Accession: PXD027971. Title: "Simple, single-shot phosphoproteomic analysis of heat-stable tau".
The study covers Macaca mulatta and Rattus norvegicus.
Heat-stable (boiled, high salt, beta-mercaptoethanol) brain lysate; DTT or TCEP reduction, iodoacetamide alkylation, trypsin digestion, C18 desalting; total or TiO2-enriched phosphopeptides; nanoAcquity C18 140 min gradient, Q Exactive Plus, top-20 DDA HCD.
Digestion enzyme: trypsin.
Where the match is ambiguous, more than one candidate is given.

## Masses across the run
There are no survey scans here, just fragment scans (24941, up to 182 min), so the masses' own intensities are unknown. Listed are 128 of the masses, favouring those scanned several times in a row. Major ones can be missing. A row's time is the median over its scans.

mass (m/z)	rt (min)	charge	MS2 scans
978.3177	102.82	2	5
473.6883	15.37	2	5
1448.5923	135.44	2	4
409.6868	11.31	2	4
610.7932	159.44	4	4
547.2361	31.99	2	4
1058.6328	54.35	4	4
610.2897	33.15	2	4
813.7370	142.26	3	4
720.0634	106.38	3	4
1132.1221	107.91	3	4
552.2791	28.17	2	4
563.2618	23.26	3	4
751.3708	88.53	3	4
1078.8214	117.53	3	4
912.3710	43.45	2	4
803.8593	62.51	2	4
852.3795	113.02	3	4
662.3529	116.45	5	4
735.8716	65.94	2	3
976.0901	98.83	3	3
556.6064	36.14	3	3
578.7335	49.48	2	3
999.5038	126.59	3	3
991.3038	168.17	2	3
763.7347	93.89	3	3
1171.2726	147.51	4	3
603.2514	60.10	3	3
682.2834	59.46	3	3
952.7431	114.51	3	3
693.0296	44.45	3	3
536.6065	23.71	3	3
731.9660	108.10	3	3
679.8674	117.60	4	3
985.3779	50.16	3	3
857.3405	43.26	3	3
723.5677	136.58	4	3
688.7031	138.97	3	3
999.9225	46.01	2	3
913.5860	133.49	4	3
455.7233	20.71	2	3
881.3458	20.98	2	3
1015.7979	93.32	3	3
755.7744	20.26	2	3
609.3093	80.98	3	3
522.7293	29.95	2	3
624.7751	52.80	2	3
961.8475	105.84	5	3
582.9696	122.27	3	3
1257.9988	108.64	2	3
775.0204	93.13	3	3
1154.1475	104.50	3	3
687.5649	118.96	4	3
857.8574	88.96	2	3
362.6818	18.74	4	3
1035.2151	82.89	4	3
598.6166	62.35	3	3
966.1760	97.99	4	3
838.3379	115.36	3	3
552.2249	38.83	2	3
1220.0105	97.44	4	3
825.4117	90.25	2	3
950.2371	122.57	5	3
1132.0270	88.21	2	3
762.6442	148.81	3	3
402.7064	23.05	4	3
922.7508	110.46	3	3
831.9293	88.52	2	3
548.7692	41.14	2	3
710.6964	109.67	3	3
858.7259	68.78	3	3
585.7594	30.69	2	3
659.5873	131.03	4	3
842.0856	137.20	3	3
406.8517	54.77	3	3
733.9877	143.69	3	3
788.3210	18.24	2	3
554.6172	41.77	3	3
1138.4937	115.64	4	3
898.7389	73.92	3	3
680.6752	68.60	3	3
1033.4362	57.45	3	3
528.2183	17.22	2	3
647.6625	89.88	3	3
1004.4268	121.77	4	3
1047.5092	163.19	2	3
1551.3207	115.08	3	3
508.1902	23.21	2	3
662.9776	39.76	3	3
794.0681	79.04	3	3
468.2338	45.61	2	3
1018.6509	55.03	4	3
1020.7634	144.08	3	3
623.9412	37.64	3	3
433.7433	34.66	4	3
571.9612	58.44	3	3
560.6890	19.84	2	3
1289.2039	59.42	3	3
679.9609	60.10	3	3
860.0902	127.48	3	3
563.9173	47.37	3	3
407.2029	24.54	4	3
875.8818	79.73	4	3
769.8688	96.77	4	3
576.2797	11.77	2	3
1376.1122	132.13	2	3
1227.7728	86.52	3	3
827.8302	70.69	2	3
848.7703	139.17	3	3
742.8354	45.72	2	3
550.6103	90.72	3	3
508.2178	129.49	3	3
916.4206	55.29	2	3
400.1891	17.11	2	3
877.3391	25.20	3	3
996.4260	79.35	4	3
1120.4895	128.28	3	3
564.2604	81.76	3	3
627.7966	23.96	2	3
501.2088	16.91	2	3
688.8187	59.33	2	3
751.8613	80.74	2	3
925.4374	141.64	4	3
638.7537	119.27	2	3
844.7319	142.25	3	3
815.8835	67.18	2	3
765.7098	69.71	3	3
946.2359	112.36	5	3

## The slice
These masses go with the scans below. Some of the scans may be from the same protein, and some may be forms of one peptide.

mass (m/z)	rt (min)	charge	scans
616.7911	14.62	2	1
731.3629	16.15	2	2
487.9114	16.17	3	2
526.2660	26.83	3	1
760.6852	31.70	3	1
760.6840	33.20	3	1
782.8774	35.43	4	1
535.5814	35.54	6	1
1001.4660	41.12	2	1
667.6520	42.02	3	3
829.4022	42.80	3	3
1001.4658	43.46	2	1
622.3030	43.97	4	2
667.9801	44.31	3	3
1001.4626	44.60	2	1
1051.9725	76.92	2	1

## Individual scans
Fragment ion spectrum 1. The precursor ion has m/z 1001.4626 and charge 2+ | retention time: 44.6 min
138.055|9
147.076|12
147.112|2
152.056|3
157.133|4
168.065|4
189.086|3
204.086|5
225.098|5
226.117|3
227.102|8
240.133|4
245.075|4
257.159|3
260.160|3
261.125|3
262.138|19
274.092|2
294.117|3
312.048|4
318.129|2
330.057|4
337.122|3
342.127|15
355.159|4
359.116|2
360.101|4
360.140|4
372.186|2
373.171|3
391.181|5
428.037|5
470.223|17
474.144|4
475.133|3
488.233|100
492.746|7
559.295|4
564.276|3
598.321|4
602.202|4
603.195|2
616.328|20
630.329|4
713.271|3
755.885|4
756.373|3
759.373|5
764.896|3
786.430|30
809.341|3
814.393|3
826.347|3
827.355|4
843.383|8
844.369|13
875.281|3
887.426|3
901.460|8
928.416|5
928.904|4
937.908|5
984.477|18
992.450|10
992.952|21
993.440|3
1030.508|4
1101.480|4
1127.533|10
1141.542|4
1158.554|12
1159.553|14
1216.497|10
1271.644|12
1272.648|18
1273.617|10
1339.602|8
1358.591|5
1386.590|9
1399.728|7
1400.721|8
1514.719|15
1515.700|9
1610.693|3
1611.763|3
What each peak is: 147.11 is y1 +K; 262.14 is y2 +D; 391.18 is y3 +E; 488.23 is y4 +P; 616.33 is y5 +K; 786.43 is y7 +GI; 901.46 is y8 +D; 1030.51 is y9 +Q(deam); 1159.55 is y10 +E; 1272.65 is y11 +I; 1400.72 is y12 +K; 764.90 is y13 2+ +Q; 359.12 is b3 +NDE; 474.14 is b4 +D; 602.20 is b5 +Q; 843.38 is b7 +KI; 1101.48 is b9 +EQ(deam); 1216.50 is b10 +D; 1386.59 is b12 +GI; 1514.72 is b13 +K; 1611.76 is b14 +P; 928.42 is b16 2+ +ED; 373.17 is y3-H2O; 470.22 is y4-H2O; 598.32 is y5-H2O; 1141.54 is y10-H2O; 755.89 is y13-H2O 2+; 756.37 is y13-NH3 2+; 713.27 is b6-NH3; 826.35 is b7-NH3; 992.45 is precursor-H2O 2+; 992.95 is precursor-NH3 2+; 227.10 is int(PE); 245.08 is int(DE); 257.16 is int(QK); 342.13 is int(PED); 360.10 is int(DED); 372.19 is int(DQK)
Proposed peptide: NDEDQKIEQ(deam)DGIKPEDK (confidence 0.98)
Protein: Neuromodulin (EGK_11312, G7MKD0)

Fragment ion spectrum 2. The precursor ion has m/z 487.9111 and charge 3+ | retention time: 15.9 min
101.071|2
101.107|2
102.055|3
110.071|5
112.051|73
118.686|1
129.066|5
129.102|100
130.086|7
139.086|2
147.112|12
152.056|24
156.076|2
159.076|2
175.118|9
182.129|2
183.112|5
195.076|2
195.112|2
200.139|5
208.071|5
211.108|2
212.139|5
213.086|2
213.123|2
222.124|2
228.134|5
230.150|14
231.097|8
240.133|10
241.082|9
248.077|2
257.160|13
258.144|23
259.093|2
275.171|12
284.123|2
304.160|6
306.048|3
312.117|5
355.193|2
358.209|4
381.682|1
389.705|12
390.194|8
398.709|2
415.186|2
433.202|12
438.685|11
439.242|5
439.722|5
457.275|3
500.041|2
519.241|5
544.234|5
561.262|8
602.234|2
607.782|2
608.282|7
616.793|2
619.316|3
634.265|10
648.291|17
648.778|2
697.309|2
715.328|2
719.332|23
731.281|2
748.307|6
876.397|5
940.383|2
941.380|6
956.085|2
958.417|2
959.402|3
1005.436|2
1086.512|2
What each peak is: 147.11 is y1 +K; 275.17 is y2 +Q; 390.19 is y3 +D; 519.24 is y4 +E; 634.27 is y5 +D; 748.31 is y6 +N; 876.40 is y7 +K; 1005.44 is y8 +E; 616.79 is y10 2+ +QV; 230.15 is b2 +TK; 358.21 is b3 +Q; 457.28 is b4 +V; 129.10 is y1-H2O; 130.09 is y1-NH3; 257.16 is y2-H2O; 258.14 is y2-NH3; 731.28 is y6-NH3; 1086.51 is y9-H2O; 607.78 is y10-H2O 2+; 608.28 is y10-NH3 2+; 212.14 is b2-H2O; 213.12 is b2-NH3; 101.07 is immonium Q; 101.11 is immonium K; 102.06 is immonium E
Proposed peptide: TKQVEKNDEDQK (confidence 0.99)
Protein: a variant or close relative of Neuromodulin (EGK_11312, G7MKD0)

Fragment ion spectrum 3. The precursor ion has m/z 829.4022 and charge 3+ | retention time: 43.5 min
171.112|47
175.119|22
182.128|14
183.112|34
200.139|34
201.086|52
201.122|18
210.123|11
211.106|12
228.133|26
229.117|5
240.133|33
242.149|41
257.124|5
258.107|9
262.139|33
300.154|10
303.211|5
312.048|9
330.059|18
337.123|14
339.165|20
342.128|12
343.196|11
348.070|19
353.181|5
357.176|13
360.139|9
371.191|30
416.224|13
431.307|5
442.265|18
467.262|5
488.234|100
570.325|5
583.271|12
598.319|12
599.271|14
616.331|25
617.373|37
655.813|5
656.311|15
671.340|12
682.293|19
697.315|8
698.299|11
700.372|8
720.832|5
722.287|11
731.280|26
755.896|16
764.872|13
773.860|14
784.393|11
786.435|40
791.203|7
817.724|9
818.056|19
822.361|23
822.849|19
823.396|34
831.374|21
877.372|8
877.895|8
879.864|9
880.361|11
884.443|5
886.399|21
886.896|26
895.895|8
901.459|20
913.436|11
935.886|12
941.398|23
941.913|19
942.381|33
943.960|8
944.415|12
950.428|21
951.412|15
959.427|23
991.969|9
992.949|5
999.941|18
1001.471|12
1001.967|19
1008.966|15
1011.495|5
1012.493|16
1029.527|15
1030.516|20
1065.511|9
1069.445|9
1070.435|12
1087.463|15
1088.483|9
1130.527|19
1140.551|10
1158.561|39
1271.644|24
Against scan 1, this peptide measures about 484.27 Da heavier. The peaks in common include that scan's y2, y4, y5, y7 and y8.
What each peak is: 262.14 is y2 +DK; 488.23 is y4 +PE; 616.33 is y5 +K; 786.44 is y7 +GI; 901.46 is y8 +D; 1029.53 is y9 +Q; 1158.56 is y10 +E; 1271.64 is y11 +I; 700.37 is y12 2+ +K; 1001.47 is y17 2+; 1065.51 is y18 2+ +K; 228.13 is b2 +QV; 357.18 is b3 +E; 598.32 is y5-H2O; 300.15 is y5-NH3 2+; 1012.49 is y9-NH3; 1140.55 is y10-H2O; 755.90 is y13-NH3 2+; 992.95 is y17-NH3 2+; 210.12 is b2-H2O; 211.11 is b2-NH3; 339.17 is b3-H2O; 467.26 is b4-H2O; 583.27 is b5-NH3; 697.32 is b6-H2O; 698.30 is b6-NH3; 1069.45 is b9-H2O; 1070.44 is b9-NH3; 599.27 is b10-H2O 2+; 655.81 is b11-H2O 2+; 656.31 is b11-NH3 2+; 720.83 is b12-NH3 2+; 200.14 is a2; 823.40 is precursor-H2O 3+; 171.11 is int(GI); 201.12 is int(VE-CO); 229.12 is int(VE); 258.11 is int(EQ); 342.13 is int(PED); 353.18 is int(IEQ-H2O); 371.19 is int(IEQ); 1001.97 is y17 2+ iso1
Proposed peptide: QVEKN(deam)DEDQKIEQDGIKPEDK (confidence 0.98)
Protein: a variant or close relative of Neuromodulin (EGK_11312, G7MKD0)

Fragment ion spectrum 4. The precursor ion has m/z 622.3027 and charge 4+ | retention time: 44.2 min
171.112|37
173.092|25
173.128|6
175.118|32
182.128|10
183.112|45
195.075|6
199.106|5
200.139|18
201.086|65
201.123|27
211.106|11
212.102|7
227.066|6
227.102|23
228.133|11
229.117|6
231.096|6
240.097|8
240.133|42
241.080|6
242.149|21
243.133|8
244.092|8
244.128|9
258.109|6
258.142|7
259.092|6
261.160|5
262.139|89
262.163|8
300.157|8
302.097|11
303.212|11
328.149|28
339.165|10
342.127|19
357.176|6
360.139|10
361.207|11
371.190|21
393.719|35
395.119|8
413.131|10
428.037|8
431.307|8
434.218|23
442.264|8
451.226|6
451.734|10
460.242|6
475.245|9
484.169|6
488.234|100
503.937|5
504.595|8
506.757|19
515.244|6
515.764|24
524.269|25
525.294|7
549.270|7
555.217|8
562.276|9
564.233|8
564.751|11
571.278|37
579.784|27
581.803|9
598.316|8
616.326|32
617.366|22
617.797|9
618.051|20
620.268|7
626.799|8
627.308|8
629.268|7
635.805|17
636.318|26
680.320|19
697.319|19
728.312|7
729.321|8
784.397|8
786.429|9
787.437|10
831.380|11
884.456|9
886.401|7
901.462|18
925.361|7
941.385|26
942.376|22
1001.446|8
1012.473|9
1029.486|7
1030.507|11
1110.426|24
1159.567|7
What each peak is: 262.14 is y2 +DK; 488.23 is y4 +PE; 616.33 is y5 +K; 786.43 is y7 +GI; 393.72 is y7 2+; 901.46 is y8 +D; 451.23 is y8 2+; 579.78 is y10 2+ +EQ; 636.32 is y11 2+ +I; 1001.45 is y17 2+; 228.13 is b2 +QV; 357.18 is b3 +E; 244.13 is y2-H2O; 598.32 is y5-H2O; 300.16 is y5-NH3 2+; 1012.47 is y9-NH3; 506.76 is y9-NH3 2+; 571.28 is y10-NH3 2+; 627.31 is y11-H2O 2+; 211.11 is b2-NH3; 339.17 is b3-H2O; 697.32 is b6-H2O; 941.39 is b8-H2O; 942.38 is b8-NH3; 200.14 is a2; 617.80 is precursor-H2O 4+; 618.05 is precursor-NH3 4+; 342.13 is int(PED); 371.19 is int(IEQ)
Proposed peptide: QVEKN(deam)DEDQKIEQDGIKPEDK (confidence 0.40) / QVEKNDEDQKIEQDGIKPEDK picked at isotope +1 (confidence 0.30) / QVEKNDEDQ(deam)KIEQDGIKPEDK (confidence 0.10) / Q(deam)VEKNDEDQKIEQDGIKPEDK (confidence 0.10)
Protein: a variant or close relative of Neuromodulin (EGK_11312, G7MKD0)

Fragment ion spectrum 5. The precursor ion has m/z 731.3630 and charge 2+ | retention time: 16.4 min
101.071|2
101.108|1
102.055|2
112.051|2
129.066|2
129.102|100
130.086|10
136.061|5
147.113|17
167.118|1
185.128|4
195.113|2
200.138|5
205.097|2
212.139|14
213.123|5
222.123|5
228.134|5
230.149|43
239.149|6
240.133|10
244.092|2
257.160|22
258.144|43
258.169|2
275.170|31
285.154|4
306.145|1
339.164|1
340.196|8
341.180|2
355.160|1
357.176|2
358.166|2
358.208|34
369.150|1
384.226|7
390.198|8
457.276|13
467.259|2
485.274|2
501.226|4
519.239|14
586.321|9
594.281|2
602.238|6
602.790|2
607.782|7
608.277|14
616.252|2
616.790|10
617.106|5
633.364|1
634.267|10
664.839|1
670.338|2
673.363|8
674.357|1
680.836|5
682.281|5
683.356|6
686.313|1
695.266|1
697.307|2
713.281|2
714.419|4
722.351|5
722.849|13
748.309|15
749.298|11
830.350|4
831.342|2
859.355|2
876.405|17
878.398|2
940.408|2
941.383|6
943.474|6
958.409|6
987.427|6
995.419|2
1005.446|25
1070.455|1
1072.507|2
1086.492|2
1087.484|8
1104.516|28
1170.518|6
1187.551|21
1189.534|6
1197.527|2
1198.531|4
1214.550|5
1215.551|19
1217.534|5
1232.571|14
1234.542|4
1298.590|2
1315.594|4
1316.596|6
Same neutral mass as scan 2, in a different charge state and at about the same time. Recurring here: that scan's y2, y3, y4, y5, y6, y7, y8 and y10 2+.
What each peak is: 147.11 is y1 +K; 275.17 is y2 +Q; 390.20 is y3 +D; 519.24 is y4 +E; 634.27 is y5 +D; 748.31 is y6 +N; 876.41 is y7 +K; 1005.45 is y8 +E; 1104.52 is y9 +V; 1232.57 is y10 +Q; 616.79 is y10 2+; 680.84 is y11 2+ +K; 230.15 is b2 +TK; 358.21 is b3 +Q; 457.28 is b4 +V; 586.32 is b5 +E; 714.42 is b6 +K; 943.47 is b8 +ND; 1187.55 is b10 +ED; 594.28 is b10 2+; 129.10 is y1-H2O; 130.09 is y1-NH3; 257.16 is y2-H2O; 258.14 is y2-NH3; 501.23 is y4-H2O; 616.25 is y5-H2O; 987.43 is y8-H2O; 1087.48 is y9-NH3; 1215.55 is y10-NH3; 607.78 is y10-H2O 2+; 608.28 is y10-NH3 2+; 212.14 is b2-H2O; 213.12 is b2-NH3; 340.20 is b3-H2O; 341.18 is b3-NH3; 1170.52 is b10-NH3; 1298.59 is b11-NH3; 722.35 is precursor-H2O 2+; 722.85 is precursor-NH3 2+; 200.14 is int(QV-CO); 228.13 is int(QV); 244.09 is int(DQ); 339.16 is int(QVE-H2O); 357.18 is int(QVE); 485.27 is int(KQVE); 101.07 is immonium Q; 101.11 is immonium K; 102.06 is immonium E
Proposed peptide: TKQVEKNDEDQK (confidence 0.99)
Protein: a variant or close relative of Neuromodulin (EGK_11312, G7MKD0)

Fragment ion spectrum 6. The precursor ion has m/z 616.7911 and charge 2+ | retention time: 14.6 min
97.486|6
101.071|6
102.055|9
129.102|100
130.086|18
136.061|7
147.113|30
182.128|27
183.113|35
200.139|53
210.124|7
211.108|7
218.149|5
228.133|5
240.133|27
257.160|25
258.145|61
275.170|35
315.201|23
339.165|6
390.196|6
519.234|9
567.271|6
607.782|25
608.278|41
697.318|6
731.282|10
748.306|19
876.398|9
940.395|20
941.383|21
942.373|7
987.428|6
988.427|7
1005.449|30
Compared with scan 5, the neutral mass is about 229.14 Da lighter. The peaks in common include scan 5's y1, y2, y3, y4, y6, y7 and y8. Shifted by that mass: scan 5's b4 to 228.13 (b2 here).
What each peak is: 147.11 is y1 +K; 275.17 is y2 +Q; 390.20 is y3 +D; 519.23 is y4 +E; 748.31 is y6 +ND; 876.40 is y7 +K; 1005.45 is y8 +E; 228.13 is b2 +QV; 129.10 is y1-H2O; 130.09 is y1-NH3; 257.16 is y2-H2O; 258.15 is y2-NH3; 731.28 is y6-NH3; 987.43 is y8-H2O; 988.43 is y8-NH3; 210.12 is b2-H2O; 211.11 is b2-NH3; 339.17 is b3-H2O; 697.32 is b6-NH3; 940.40 is b8-H2O; 941.38 is b8-NH3; 101.07 is a1; 200.14 is a2; 607.78 is precursor-H2O 2+; 608.28 is precursor-NH3 2+; 102.06 is immonium E
Proposed peptide: QVEKNDEDQK (confidence 0.99)
Protein: a variant or close relative of Neuromodulin (EGK_11312, G7MKD0)

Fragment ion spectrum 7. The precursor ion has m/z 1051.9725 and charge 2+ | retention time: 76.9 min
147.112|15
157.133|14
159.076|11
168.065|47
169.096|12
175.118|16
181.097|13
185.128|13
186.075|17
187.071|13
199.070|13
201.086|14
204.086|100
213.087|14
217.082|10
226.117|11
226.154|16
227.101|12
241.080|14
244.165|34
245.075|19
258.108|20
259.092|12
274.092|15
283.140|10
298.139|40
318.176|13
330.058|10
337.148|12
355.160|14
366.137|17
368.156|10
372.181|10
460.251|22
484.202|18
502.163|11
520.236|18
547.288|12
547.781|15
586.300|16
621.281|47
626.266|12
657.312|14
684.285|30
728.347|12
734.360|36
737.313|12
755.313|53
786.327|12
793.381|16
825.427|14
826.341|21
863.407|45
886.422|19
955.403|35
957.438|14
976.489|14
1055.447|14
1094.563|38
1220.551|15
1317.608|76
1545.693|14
What each peak is: 147.11 is y1 +K; 318.18 is y3 +GN; 520.24 is y5 +SD; 621.28 is y6 +T; 734.36 is y7 +I; 863.41 is y8 +E; 976.49 is y9 +I; 1220.55 is y11 +DE; 1317.61 is y12 +P; 1545.69 is y15 +GGN; 185.13 is b2 +AI; 786.33 is b8; 157.13 is a2
Proposed peptide: AIEDEGGNPDEIEITSDGNK (confidence 0.99)
Protein: Scaffold attachment factor B1 isoform 2 (H9FY80)

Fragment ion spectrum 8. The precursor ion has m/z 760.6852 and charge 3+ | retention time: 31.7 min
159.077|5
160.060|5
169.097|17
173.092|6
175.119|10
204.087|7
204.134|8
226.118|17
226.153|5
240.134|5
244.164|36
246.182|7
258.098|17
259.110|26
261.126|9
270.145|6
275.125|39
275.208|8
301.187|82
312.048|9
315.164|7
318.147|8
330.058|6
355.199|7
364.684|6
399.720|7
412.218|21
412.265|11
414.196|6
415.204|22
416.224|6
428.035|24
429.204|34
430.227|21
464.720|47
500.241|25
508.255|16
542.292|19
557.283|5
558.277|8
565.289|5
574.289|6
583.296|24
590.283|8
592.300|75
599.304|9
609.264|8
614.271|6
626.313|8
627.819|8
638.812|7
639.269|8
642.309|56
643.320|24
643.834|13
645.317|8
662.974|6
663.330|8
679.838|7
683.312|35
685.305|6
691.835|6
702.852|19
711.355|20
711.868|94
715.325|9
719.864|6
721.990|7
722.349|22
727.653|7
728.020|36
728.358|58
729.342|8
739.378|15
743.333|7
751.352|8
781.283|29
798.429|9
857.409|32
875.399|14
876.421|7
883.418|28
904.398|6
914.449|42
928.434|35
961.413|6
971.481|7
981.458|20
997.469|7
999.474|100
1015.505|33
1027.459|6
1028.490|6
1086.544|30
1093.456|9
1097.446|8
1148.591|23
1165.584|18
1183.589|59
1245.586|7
What each peak is: 204.13 is y2 +GK; 301.19 is y3 +P; 430.23 is y4 +E; 642.31 is y6 +PD; 914.45 is y9 +GSK; 1015.51 is y10 +T; 508.26 is y10 2+; 1086.54 is y11 +A; 1183.59 is y12 +P; 592.30 is y12 2+; 627.82 is y13 2+ +A; 663.33 is y14 2+ +A; 904.40 is y18 2+; 315.16 is b3 +KGE; 574.29 is b6 +GTT; 645.32 is b7 +A; 1097.45 is b11; 412.22 is y4-H2O; 1165.58 is y12-H2O; 583.30 is y12-H2O 2+; 169.10 is b2-NH3; 728.36 is b8-H3PO4; 364.68 is b8-H3PO4 2+; 857.41 is b9-H3PO4; 429.20 is b9-H3PO4 2+; 928.43 is b10-H3PO4; 464.72 is b10-H3PO4 2+; 999.47 is b11-H3PO4; 500.24 is b11-H3PO4 2+; 728.02 is precursor-H3PO4 3+; 159.08 is int(GT); 173.09 is int(TA); 226.15 is int(KP); 240.13 is int(AAP); 270.15 is int(PAT); 414.20 is int(PATGS); 542.29 is int(PATGSK)
Proposed peptide: KGEGTTAT(ph)EAAPATGSKPDEPGK (confidence 0.95)
Protein: Neuromodulin (EGK_11312, G7MKD0)

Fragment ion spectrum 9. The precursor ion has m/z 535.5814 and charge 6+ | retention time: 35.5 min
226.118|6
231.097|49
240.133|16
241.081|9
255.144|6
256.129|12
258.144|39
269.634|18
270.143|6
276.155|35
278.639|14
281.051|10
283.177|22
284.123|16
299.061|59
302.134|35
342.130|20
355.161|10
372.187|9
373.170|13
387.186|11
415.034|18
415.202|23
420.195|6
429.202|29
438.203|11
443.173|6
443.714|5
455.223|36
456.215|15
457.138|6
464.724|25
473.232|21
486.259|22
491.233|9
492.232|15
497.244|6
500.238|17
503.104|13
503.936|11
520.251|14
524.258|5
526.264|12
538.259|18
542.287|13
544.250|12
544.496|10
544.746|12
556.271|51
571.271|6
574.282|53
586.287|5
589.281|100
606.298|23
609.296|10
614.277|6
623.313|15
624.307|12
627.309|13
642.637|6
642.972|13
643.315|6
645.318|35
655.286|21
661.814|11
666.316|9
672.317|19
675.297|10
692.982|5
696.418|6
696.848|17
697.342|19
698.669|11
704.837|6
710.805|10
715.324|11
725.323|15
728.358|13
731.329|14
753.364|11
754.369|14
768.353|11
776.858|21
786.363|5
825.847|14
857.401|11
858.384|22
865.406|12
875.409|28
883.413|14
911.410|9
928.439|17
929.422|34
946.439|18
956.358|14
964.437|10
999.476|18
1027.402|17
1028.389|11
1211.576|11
What each peak is: 276.16 is y2 +EK; 492.23 is y4 +SE; 589.28 is y5 +P; 956.36 is y8 +GET(ph); 1027.40 is y9 +A; 655.29 is y12 2+ +PGK; 825.85 is y15 2+ +PDE; 675.30 is y19 3+; 731.33 is y21 3+ +PA; 372.19 is b4; 473.23 is b5 +T; 574.28 is b6 +T; 645.32 is b7 +A; 875.41 is b9 +TE; 438.20 is b9 2+; 946.44 is b10 +A; 672.32 is b15 2+; 666.32 is b21 3+; 258.14 is y2-H2O; 387.19 is y3-H2O; 571.27 is y5-H2O; 1211.58 is y12-H3PO4; 606.30 is y12-H3PO4 2+; 710.81 is y13-H2O 2+; 776.86 is y15-H3PO4 2+; 355.16 is b4-NH3; 455.22 is b5-H2O; 556.27 is b6-H2O; 278.64 is b6-H2O 2+; 627.31 is b7-H2O; 728.36 is b8-H2O; 857.40 is b9-H2O; 858.38 is b9-NH3; 429.20 is b9-H2O 2+; 928.44 is b10-H2O; 929.42 is b10-NH3; 464.72 is b10-H2O 2+; 999.48 is b11-H2O; 500.24 is b11-H2O 2+; 231.10 is int(TE); 240.13 is int(AAP); 270.14 is int(PAT); 283.18 is int(PGK); 284.12 is int(EPG); 302.13 is int(ATE); 342.13 is int(PDE); 373.17 is int(ATEA); 443.17 is int(PSEE)
Proposed peptide: KGEGTTATEAAPATGSKPDEPGKAGET(ph)PSEEK (confidence 0.99)
Protein: Neuromodulin (EGK_11312, G7MKD0)

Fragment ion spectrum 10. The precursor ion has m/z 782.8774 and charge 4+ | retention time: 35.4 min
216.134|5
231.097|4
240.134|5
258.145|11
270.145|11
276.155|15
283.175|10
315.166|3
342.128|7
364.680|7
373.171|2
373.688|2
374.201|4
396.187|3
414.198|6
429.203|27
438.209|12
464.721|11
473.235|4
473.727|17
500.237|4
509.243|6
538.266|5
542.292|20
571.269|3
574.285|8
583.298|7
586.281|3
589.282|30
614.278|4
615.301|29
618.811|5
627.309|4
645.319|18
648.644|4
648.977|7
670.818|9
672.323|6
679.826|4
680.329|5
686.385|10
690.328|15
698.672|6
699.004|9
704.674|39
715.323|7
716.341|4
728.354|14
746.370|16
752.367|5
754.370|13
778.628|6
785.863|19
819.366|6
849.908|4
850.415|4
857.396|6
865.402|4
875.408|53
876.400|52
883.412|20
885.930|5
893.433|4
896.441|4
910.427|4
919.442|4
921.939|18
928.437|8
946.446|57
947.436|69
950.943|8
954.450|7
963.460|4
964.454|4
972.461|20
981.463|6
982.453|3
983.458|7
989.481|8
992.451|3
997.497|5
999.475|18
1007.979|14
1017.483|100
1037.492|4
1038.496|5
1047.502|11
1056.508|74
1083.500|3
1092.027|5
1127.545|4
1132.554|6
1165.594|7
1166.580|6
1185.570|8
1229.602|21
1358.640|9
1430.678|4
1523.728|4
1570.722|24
Compared with scan 9, the neutral mass is about 79.96 Da lighter. The peaks in common include that scan's b6, b7, b9, b9 2+, b10, b15 2+, y2 and y5. Moved by the same mass, divided by the ion's charge: scan 9's y8 to 876.40, y9 to 947.44, y12 2+ to 615.30, y15 2+ to 785.86, y19 3+ to 648.64.
What each peak is: 276.16 is y2 +EK; 589.28 is y5 +PSE; 690.33 is y6 +T; 819.37 is y7 +E; 876.40 is y8 +G; 947.44 is y9 +A; 538.27 is y10 2+ +K; 1132.55 is y11 +G; 1229.60 is y12 +P; 615.30 is y12 2+; 1358.64 is y13 +E; 679.83 is y13 2+; 1570.72 is y15 +PD; 785.86 is y15 2+; 849.91 is y16 2+ +K; 893.43 is y17 2+ +S; 921.94 is y18 2+ +G; 972.46 is y19 2+ +T; 648.64 is y19 3+; 1007.98 is y20 2+ +A; 1056.51 is y21 2+ +P; 704.67 is y21 3+; 1092.03 is y22 2+ +A; 728.35 is y22 3+; 1127.55 is y23 2+ +A; 315.17 is b3 +KGE; 473.24 is b5 +GT; 574.29 is b6 +T; 645.32 is b7 +A; 746.37 is b8 +T; 373.69 is b8 2+; 875.41 is b9 +E; 438.21 is b9 2+; 946.45 is b10 +A; 473.73 is b10 2+; 1017.48 is b11 +A; 509.24 is b11 2+; 1185.57 is b13 +PA; 672.32 is b15 2+ +TG; 1430.68 is b16 +S; 885.93 is b19 2+ +KPD; 258.15 is y2-H2O; 571.27 is y5-H2O; 670.82 is y13-H2O 2+; 963.46 is y19-H2O 2+; 1047.50 is y21-H2O 2+; 627.31 is b7-H2O; 364.68 is b8-H2O 2+; 857.40 is b9-H2O; 429.20 is b9-H2O 2+; 928.44 is b10-H2O; 464.72 is b10-H2O 2+; 999.48 is b11-H2O; 500.24 is b11-H2O 2+; 989.48 is a11; 216.13 is int(SK); 231.10 is int(TE); 240.13 is int(AAP); 270.15 is int(PAT); 283.18 is int(PGK); 342.13 is int(PDE); 373.17 is int(ATEA); 374.20 is int(TGSK); 414.20 is int(PATGS); 542.29 is int(PATGSK); 648.98 is y19 3+ iso1; 680.33 is y13 2+ iso1; 850.42 is y16 2+ iso1
Proposed peptide: KGEGTTATEAAPATGSKPDEPGKAGETPSEEK (confidence 0.99)
Protein: Neuromodulin (EGK_11312, G7MKD0)

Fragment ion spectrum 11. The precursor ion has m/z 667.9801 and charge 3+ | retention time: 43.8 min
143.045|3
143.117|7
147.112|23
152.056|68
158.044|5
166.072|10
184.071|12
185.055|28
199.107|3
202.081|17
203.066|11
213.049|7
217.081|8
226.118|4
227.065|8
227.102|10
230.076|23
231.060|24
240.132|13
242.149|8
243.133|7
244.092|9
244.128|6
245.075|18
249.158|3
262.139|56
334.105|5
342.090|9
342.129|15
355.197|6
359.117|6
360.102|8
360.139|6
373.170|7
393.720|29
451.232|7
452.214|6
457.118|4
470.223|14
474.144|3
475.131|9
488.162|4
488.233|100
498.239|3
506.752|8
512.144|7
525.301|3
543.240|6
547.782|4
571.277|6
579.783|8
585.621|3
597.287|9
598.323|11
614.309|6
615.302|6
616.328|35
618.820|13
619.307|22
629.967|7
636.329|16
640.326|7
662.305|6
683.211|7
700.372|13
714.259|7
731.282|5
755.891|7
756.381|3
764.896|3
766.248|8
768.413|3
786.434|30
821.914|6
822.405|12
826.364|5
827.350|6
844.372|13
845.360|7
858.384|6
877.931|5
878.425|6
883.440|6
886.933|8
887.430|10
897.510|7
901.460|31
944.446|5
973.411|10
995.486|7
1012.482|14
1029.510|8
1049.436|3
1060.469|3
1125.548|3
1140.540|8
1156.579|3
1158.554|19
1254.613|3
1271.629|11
The same neutral mass as scan 1, at another charge. A modification may sit on another residue here, which would move the fragments between the two sites. The peaks in common include scan 1's b4, y1, y2, y4, y5, y7, y8 and y13 2+.
What each peak is: 147.11 is y1 +K; 262.14 is y2 +D; 488.23 is y4 +PE; 616.33 is y5 +K; 786.43 is y7 +GI; 393.72 is y7 2+; 901.46 is y8 +D; 451.23 is y8 2+; 1029.51 is y9 +Q; 1158.55 is y10 +E; 579.78 is y10 2+; 1271.63 is y11 +I; 636.33 is y11 2+; 700.37 is y12 2+ +K; 764.90 is y13 2+ +Q(deam); 822.41 is y14 2+ +D; 886.93 is y15 2+ +E; 944.45 is y16 2+ +D; 629.97 is y16 3+; 230.08 is b2 +ND; 359.12 is b3 +E; 474.14 is b4 +D; 731.28 is b6 +Q(deam)K; 844.37 is b7 +I; 973.41 is b8 +E; 244.13 is y2-H2O; 373.17 is y3-H2O; 470.22 is y4-H2O; 598.32 is y5-H2O; 768.41 is y7-H2O; 883.44 is y8-H2O; 1012.48 is y9-NH3; 506.75 is y9-NH3 2+; 1140.54 is y10-H2O; 571.28 is y10-NH3 2+; 1254.61 is y11-NH3; 755.89 is y13-H2O 2+; 756.38 is y13-NH3 2+; 877.93 is y15-H2O 2+; 878.43 is y15-NH3 2+; 213.05 is b2-NH3; 342.09 is b3-NH3; 457.12 is b4-NH3; 714.26 is b6-NH3; 826.36 is b7-H2O; 827.35 is b7-NH3; 202.08 is a2; 662.31 is precursor-NH3 3+; 199.11 is int(PE-CO); 217.08 is int(DE-CO); 227.07 is int(DE-H2O); 227.10 is int(PE); 243.13 is int(IE); 244.09 is int(QD); 245.08 is int(DE); 342.13 is int(PED); 355.20 is int(KPE); 360.10 is int(DED); 887.43 is y15 2+ iso1
Proposed peptide: NDEDQ(deam)KIEQDGIKPEDK (confidence 0.95)
Protein: Neuromodulin (EGK_11312, G7MKD0)

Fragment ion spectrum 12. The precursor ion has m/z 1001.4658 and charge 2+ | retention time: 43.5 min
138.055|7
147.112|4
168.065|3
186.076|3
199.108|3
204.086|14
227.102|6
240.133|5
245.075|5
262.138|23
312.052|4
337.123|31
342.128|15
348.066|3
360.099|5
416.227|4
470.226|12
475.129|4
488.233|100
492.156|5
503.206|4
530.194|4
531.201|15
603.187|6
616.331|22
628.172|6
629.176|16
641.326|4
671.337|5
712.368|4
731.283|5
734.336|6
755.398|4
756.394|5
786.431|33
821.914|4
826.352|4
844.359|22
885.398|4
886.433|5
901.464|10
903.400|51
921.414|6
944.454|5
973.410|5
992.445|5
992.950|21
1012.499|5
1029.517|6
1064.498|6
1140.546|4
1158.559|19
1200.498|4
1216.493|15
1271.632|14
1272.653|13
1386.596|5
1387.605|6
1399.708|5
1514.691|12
The same neutral mass as scan 11, in a different charge state and at about the same time. A modification may sit on another residue here, which would move the fragments between the two sites. Shared peaks include that scan's y2, y4, y5, y7, y8, y9, y10 and y11.
What each peak is: 147.11 is y1 +K; 262.14 is y2 +D; 488.23 is y4 +PE; 616.33 is y5 +K; 786.43 is y7 +GI; 901.46 is y8 +D; 1029.52 is y9 +Q; 1158.56 is y10 +E; 1271.63 is y11 +I; 821.91 is y14 2+ +DQK; 886.43 is y15 2+ +E; 360.10 is b3 +N(deam)DE; 475.13 is b4 +D; 603.19 is b5 +Q; 731.28 is b6 +K; 844.36 is b7 +I; 973.41 is b8 +E; 1216.49 is b10 +QD; 1386.60 is b12 +GI; 1514.69 is b13 +K; 470.23 is y4-H2O; 1012.50 is y9-NH3; 1140.55 is y10-H2O; 755.40 is y13-H2O 2+; 826.35 is b7-H2O; 992.95 is precursor-NH3 2+; 199.11 is int(PE-CO); 227.10 is int(PE); 245.08 is int(DE); 342.13 is int(PED); 1387.61 is b12 iso1
Proposed peptide: N(deam)DEDQKIEQDGIKPEDK (confidence 0.98)
Protein: Neuromodulin (EGK_11312, G7MKD0)

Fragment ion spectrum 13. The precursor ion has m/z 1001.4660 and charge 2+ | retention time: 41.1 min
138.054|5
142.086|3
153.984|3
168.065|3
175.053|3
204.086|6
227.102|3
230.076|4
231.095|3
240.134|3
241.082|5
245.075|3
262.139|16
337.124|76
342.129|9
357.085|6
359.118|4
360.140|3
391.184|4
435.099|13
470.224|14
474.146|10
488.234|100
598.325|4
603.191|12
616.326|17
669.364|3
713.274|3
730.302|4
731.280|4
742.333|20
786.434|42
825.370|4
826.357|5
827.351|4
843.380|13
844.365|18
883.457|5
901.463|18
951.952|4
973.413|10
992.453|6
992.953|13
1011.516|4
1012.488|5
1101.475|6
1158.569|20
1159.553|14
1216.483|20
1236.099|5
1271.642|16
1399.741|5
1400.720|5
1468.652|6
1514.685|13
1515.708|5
The same precursor as scan 12, but 2 min earlier. A modification may sit on another residue here, which would move the fragments between the two sites. Recurring here: that scan's b13, y2, y4, y5, y7, y8, y10 and y11.
What each peak is: 262.14 is y2 +DK; 391.18 is y3 +E; 488.23 is y4 +P; 616.33 is y5 +K; 786.43 is y7 +GI; 901.46 is y8 +D; 1158.57 is y10 +EQ; 1271.64 is y11 +I; 1399.74 is y12 +K; 230.08 is b2 +ND; 359.12 is b3 +E; 474.15 is b4 +D; 603.19 is b5 +Q(deam); 731.28 is b6 +K; 844.37 is b7 +I; 973.41 is b8 +E; 1101.48 is b9 +Q; 1216.48 is b10 +D; 1514.69 is b13 +GIK; 470.22 is y4-H2O; 598.33 is y5-H2O; 883.46 is y8-H2O; 1011.52 is y9-H2O; 1012.49 is y9-NH3; 713.27 is b6-H2O; 826.36 is b7-H2O; 827.35 is b7-NH3; 992.45 is precursor-H2O 2+; 992.95 is precursor-NH3 2+; 227.10 is int(PE); 245.08 is int(DE); 342.13 is int(PED)
Proposed peptide: NDEDQ(deam)KIEQDGIKPEDK (confidence 0.99)
Protein: Neuromodulin (EGK_11312, G7MKD0)

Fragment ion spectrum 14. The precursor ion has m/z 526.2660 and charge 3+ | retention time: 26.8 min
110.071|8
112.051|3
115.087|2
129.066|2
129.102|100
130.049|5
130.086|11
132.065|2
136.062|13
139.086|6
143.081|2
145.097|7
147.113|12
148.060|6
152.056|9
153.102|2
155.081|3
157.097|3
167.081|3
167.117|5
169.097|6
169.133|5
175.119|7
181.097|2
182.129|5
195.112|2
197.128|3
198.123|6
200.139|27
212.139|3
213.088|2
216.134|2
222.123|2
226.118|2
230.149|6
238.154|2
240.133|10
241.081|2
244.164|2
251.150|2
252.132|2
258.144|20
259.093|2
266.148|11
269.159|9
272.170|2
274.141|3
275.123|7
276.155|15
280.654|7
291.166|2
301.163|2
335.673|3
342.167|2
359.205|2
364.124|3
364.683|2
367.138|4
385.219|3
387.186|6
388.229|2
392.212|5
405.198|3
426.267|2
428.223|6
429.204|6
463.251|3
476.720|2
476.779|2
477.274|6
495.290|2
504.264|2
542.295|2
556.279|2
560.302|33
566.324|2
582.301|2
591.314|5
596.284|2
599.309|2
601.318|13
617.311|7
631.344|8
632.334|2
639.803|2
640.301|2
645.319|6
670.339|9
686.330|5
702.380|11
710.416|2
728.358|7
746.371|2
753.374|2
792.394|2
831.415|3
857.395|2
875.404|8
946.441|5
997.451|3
Against scan 10, this peptide measures about 1551.70 Da lighter. The peaks in common include scan 10's b7, b8, b9 and b10. Moved by the same mass, divided by the ion's charge: that scan's y21 2+ to 280.65 (y6 2+ here).
What each peak is: 147.11 is y1 +K; 291.17 is y3 +GS; 392.21 is y4 +T; 463.25 is y5 +A; 560.30 is y6 +P; 280.65 is y6 2+; 631.34 is y7 +A; 702.38 is y8 +A; 831.42 is y9 +E; 645.32 is b7; 746.37 is b8 +T; 875.40 is b9 +E; 946.44 is b10 +A; 129.10 is y1-H2O; 130.09 is y1-NH3; 216.13 is y2-H2O; 274.14 is y3-NH3; 542.30 is y6-H2O; 169.10 is b2-NH3; 556.28 is b6-H2O; 728.36 is b8-H2O; 364.68 is b8-H2O 2+; 857.40 is b9-H2O; 429.20 is b9-H2O 2+; 240.13 is int(AAP)
Proposed peptide: KGEGTTATEAAPATGSK (confidence 0.98)
Protein: Neuromodulin (EGK_11312, G7MKD0)

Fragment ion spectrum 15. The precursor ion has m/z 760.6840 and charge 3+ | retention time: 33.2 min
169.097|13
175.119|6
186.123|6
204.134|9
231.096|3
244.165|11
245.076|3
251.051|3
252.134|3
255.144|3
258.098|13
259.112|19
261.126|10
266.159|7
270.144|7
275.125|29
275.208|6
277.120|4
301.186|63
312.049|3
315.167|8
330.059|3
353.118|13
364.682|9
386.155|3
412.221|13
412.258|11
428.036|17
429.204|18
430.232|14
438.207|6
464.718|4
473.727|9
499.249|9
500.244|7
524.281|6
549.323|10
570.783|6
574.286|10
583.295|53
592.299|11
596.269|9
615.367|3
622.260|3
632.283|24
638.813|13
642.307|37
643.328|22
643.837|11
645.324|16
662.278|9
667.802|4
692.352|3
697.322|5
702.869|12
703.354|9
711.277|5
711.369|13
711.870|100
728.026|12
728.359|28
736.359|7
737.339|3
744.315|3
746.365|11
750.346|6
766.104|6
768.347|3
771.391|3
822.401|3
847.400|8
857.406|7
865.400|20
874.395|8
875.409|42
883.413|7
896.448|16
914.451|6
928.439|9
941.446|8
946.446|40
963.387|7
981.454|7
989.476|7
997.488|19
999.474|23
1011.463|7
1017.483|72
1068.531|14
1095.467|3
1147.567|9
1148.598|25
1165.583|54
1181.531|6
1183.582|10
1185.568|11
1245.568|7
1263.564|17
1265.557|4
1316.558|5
The same precursor as scan 8, but 2 min later. A modification may sit on another residue here, which would move the fragments between the two sites. Shared peaks include scan 8's b3, b6, b7, y2, y3, y4 and y6.
What each peak is: 204.13 is y2 +GK; 301.19 is y3 +P; 430.23 is y4 +E; 642.31 is y6 +PD; 1095.47 is y10; 1263.56 is y12 +PA; 632.28 is y12 2+; 667.80 is y13 2+ +A; 186.12 is b2 +KG; 315.17 is b3 +E; 574.29 is b6 +GTT; 645.32 is b7 +A; 746.37 is b8 +T; 875.41 is b9 +E; 438.21 is b9 2+; 946.45 is b10 +A; 473.73 is b10 2+; 1017.48 is b11 +A; 1185.57 is b13 +PA; 412.22 is y4-H2O; 896.45 is y9-H3PO4; 997.49 is y10-H3PO4; 499.25 is y10-H3PO4 2+; 1068.53 is y11-H3PO4; 1165.58 is y12-H3PO4; 583.30 is y12-H3PO4 2+; 169.10 is b2-NH3; 728.36 is b8-H2O; 364.68 is b8-H2O 2+; 857.41 is b9-H2O; 429.20 is b9-H2O 2+; 928.44 is b10-H2O; 464.72 is b10-H2O 2+; 999.47 is b11-H2O; 500.24 is b11-H2O 2+; 941.45 is b20-H3PO4 2+; 728.03 is precursor-H3PO4 3+; 231.10 is int(TE); 245.08 is int(DE); 252.13 is int(PAT-H2O); 270.14 is int(PAT); 622.26 is int(PATGS(ph)K)
Proposed peptide: KGEGTTATEAAPATGS(ph)KPDEPGK (confidence 0.60) / KGEGTTATEAAPAT(ph)GSKPDEPGK (confidence 0.35)
Positional isomers that this scan does not fully resolve.
Protein: Neuromodulin (EGK_11312, G7MKD0)

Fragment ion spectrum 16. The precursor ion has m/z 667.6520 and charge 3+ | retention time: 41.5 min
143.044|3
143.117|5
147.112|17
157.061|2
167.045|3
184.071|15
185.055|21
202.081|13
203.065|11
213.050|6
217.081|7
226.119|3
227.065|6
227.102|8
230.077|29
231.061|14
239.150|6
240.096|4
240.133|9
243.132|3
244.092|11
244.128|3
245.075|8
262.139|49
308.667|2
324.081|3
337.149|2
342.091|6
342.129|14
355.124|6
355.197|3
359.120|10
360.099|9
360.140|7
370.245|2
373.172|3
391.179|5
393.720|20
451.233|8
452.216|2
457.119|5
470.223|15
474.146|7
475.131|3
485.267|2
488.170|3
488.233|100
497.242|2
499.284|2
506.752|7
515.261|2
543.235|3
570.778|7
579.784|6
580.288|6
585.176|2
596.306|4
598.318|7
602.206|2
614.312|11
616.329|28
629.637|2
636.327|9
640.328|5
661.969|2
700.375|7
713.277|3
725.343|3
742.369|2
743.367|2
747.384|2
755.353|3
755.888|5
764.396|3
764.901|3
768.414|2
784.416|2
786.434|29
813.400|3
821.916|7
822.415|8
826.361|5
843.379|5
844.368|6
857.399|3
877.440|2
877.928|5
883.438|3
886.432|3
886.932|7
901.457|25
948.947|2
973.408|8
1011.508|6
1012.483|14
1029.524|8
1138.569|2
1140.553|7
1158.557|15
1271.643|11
Relative to scan 1, this peptide measures about 0.98 Da lighter. Recurring here: that scan's b7, y1, y2, y3, y4, y5, y7 and y8. Shifted by that mass, divided by the ion's charge: that scan's y9 to 1029.52, y10 to 1158.56, y13 2+ to 764.40.
What each peak is: 147.11 is y1 +K; 262.14 is y2 +D; 391.18 is y3 +E; 488.23 is y4 +P; 616.33 is y5 +K; 308.67 is y5 2+; 786.43 is y7 +GI; 393.72 is y7 2+; 901.46 is y8 +D; 451.23 is y8 2+; 1029.52 is y9 +Q; 515.26 is y9 2+; 1158.56 is y10 +E; 579.78 is y10 2+; 1271.64 is y11 +I; 636.33 is y11 2+; 700.38 is y12 2+ +K; 764.40 is y13 2+ +Q; 821.92 is y14 2+ +D; 886.43 is y15 2+ +E; 629.64 is y16 3+ +D; 230.08 is b2 +ND; 359.12 is b3 +E; 474.15 is b4 +D; 602.21 is b5 +Q; 843.38 is b7 +KI; 244.13 is y2-H2O; 373.17 is y3-H2O; 470.22 is y4-H2O; 598.32 is y5-H2O; 768.41 is y7-H2O; 883.44 is y8-H2O; 1011.51 is y9-H2O; 1012.48 is y9-NH3; 506.75 is y9-NH3 2+; 1140.55 is y10-H2O; 570.78 is y10-H2O 2+; 755.89 is y13-NH3 2+; 813.40 is y14-NH3 2+; 877.44 is y15-H2O 2+; 877.93 is y15-NH3 2+; 213.05 is b2-NH3; 342.09 is b3-NH3; 457.12 is b4-NH3; 585.18 is b5-NH3; 713.28 is b6-NH3; 826.36 is b7-NH3; 202.08 is a2; 661.97 is precursor-NH3 3+; 217.08 is int(DE-CO); 227.07 is int(DE-H2O); 227.10 is int(PE); 243.13 is int(IE); 244.09 is int(DQ); 245.08 is int(DE); 342.13 is int(PED); 355.20 is int(KPE); 370.25 is int(QKI); 485.27 is int(DQKI); 499.28 is int(QKIE); 580.29 is y10 2+ iso1; 764.90 is y13 2+ iso1; 822.42 is y14 2+ iso1
Proposed peptide: NDEDQKIEQDGIKPEDK (confidence 0.99)
Protein: Neuromodulin (EGK_11312, G7MKD0)

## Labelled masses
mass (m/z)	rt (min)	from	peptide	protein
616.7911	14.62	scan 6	QVEKNDEDQK	a variant or close relative of Neuromodulin (G7MKD0)
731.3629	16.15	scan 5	TKQVEKNDEDQK	a variant or close relative of Neuromodulin (G7MKD0)
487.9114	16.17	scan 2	TKQVEKNDEDQK	a variant or close relative of Neuromodulin (G7MKD0)
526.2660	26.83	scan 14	KGEGTTATEAAPATGSK	Neuromodulin (G7MKD0)
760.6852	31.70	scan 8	KGEGTTAT(ph)EAAPATGSKPDEPGK	Neuromodulin (G7MKD0)
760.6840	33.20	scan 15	KGEGTTATEAAPATGS(ph)KPDEPGK (site uncertain)	Neuromodulin (G7MKD0)
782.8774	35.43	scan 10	KGEGTTATEAAPATGSKPDEPGKAGETPSEEK	Neuromodulin (G7MKD0)
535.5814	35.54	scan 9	KGEGTTATEAAPATGSKPDEPGKAGET(ph)PSEEK	Neuromodulin (G7MKD0)
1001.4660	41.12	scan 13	NDEDQ(deam)KIEQDGIKPEDK	Neuromodulin (G7MKD0)
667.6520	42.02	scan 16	NDEDQKIEQDGIKPEDK	Neuromodulin (G7MKD0)
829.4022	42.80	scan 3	QVEKN(deam)DEDQKIEQDGIKPEDK	a variant or close relative of Neuromodulin (G7MKD0)
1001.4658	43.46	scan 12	N(deam)DEDQKIEQDGIKPEDK	Neuromodulin (G7MKD0)
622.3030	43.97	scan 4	QVEKN(deam)DEDQKIEQDGIKPEDK (modification uncertain)	a variant or close relative of Neuromodulin (G7MKD0)
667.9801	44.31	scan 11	NDEDQ(deam)KIEQDGIKPEDK	Neuromodulin (G7MKD0)
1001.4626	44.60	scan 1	NDEDQKIEQ(deam)DGIKPEDK	Neuromodulin (G7MKD0)
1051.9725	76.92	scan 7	AIEDEGGNPDEIEITSDGNK	Scaffold attachment factor B1 isoform 2 (H9FY80)

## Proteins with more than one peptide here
- Scans 1, 2, 3, 4, 5, 6, 8, 9, 10, 11, 12, 13, 14, 15 and 16: 7 peptides of Neuromodulin (EGK_11312, G7MKD0) or of its close relatives.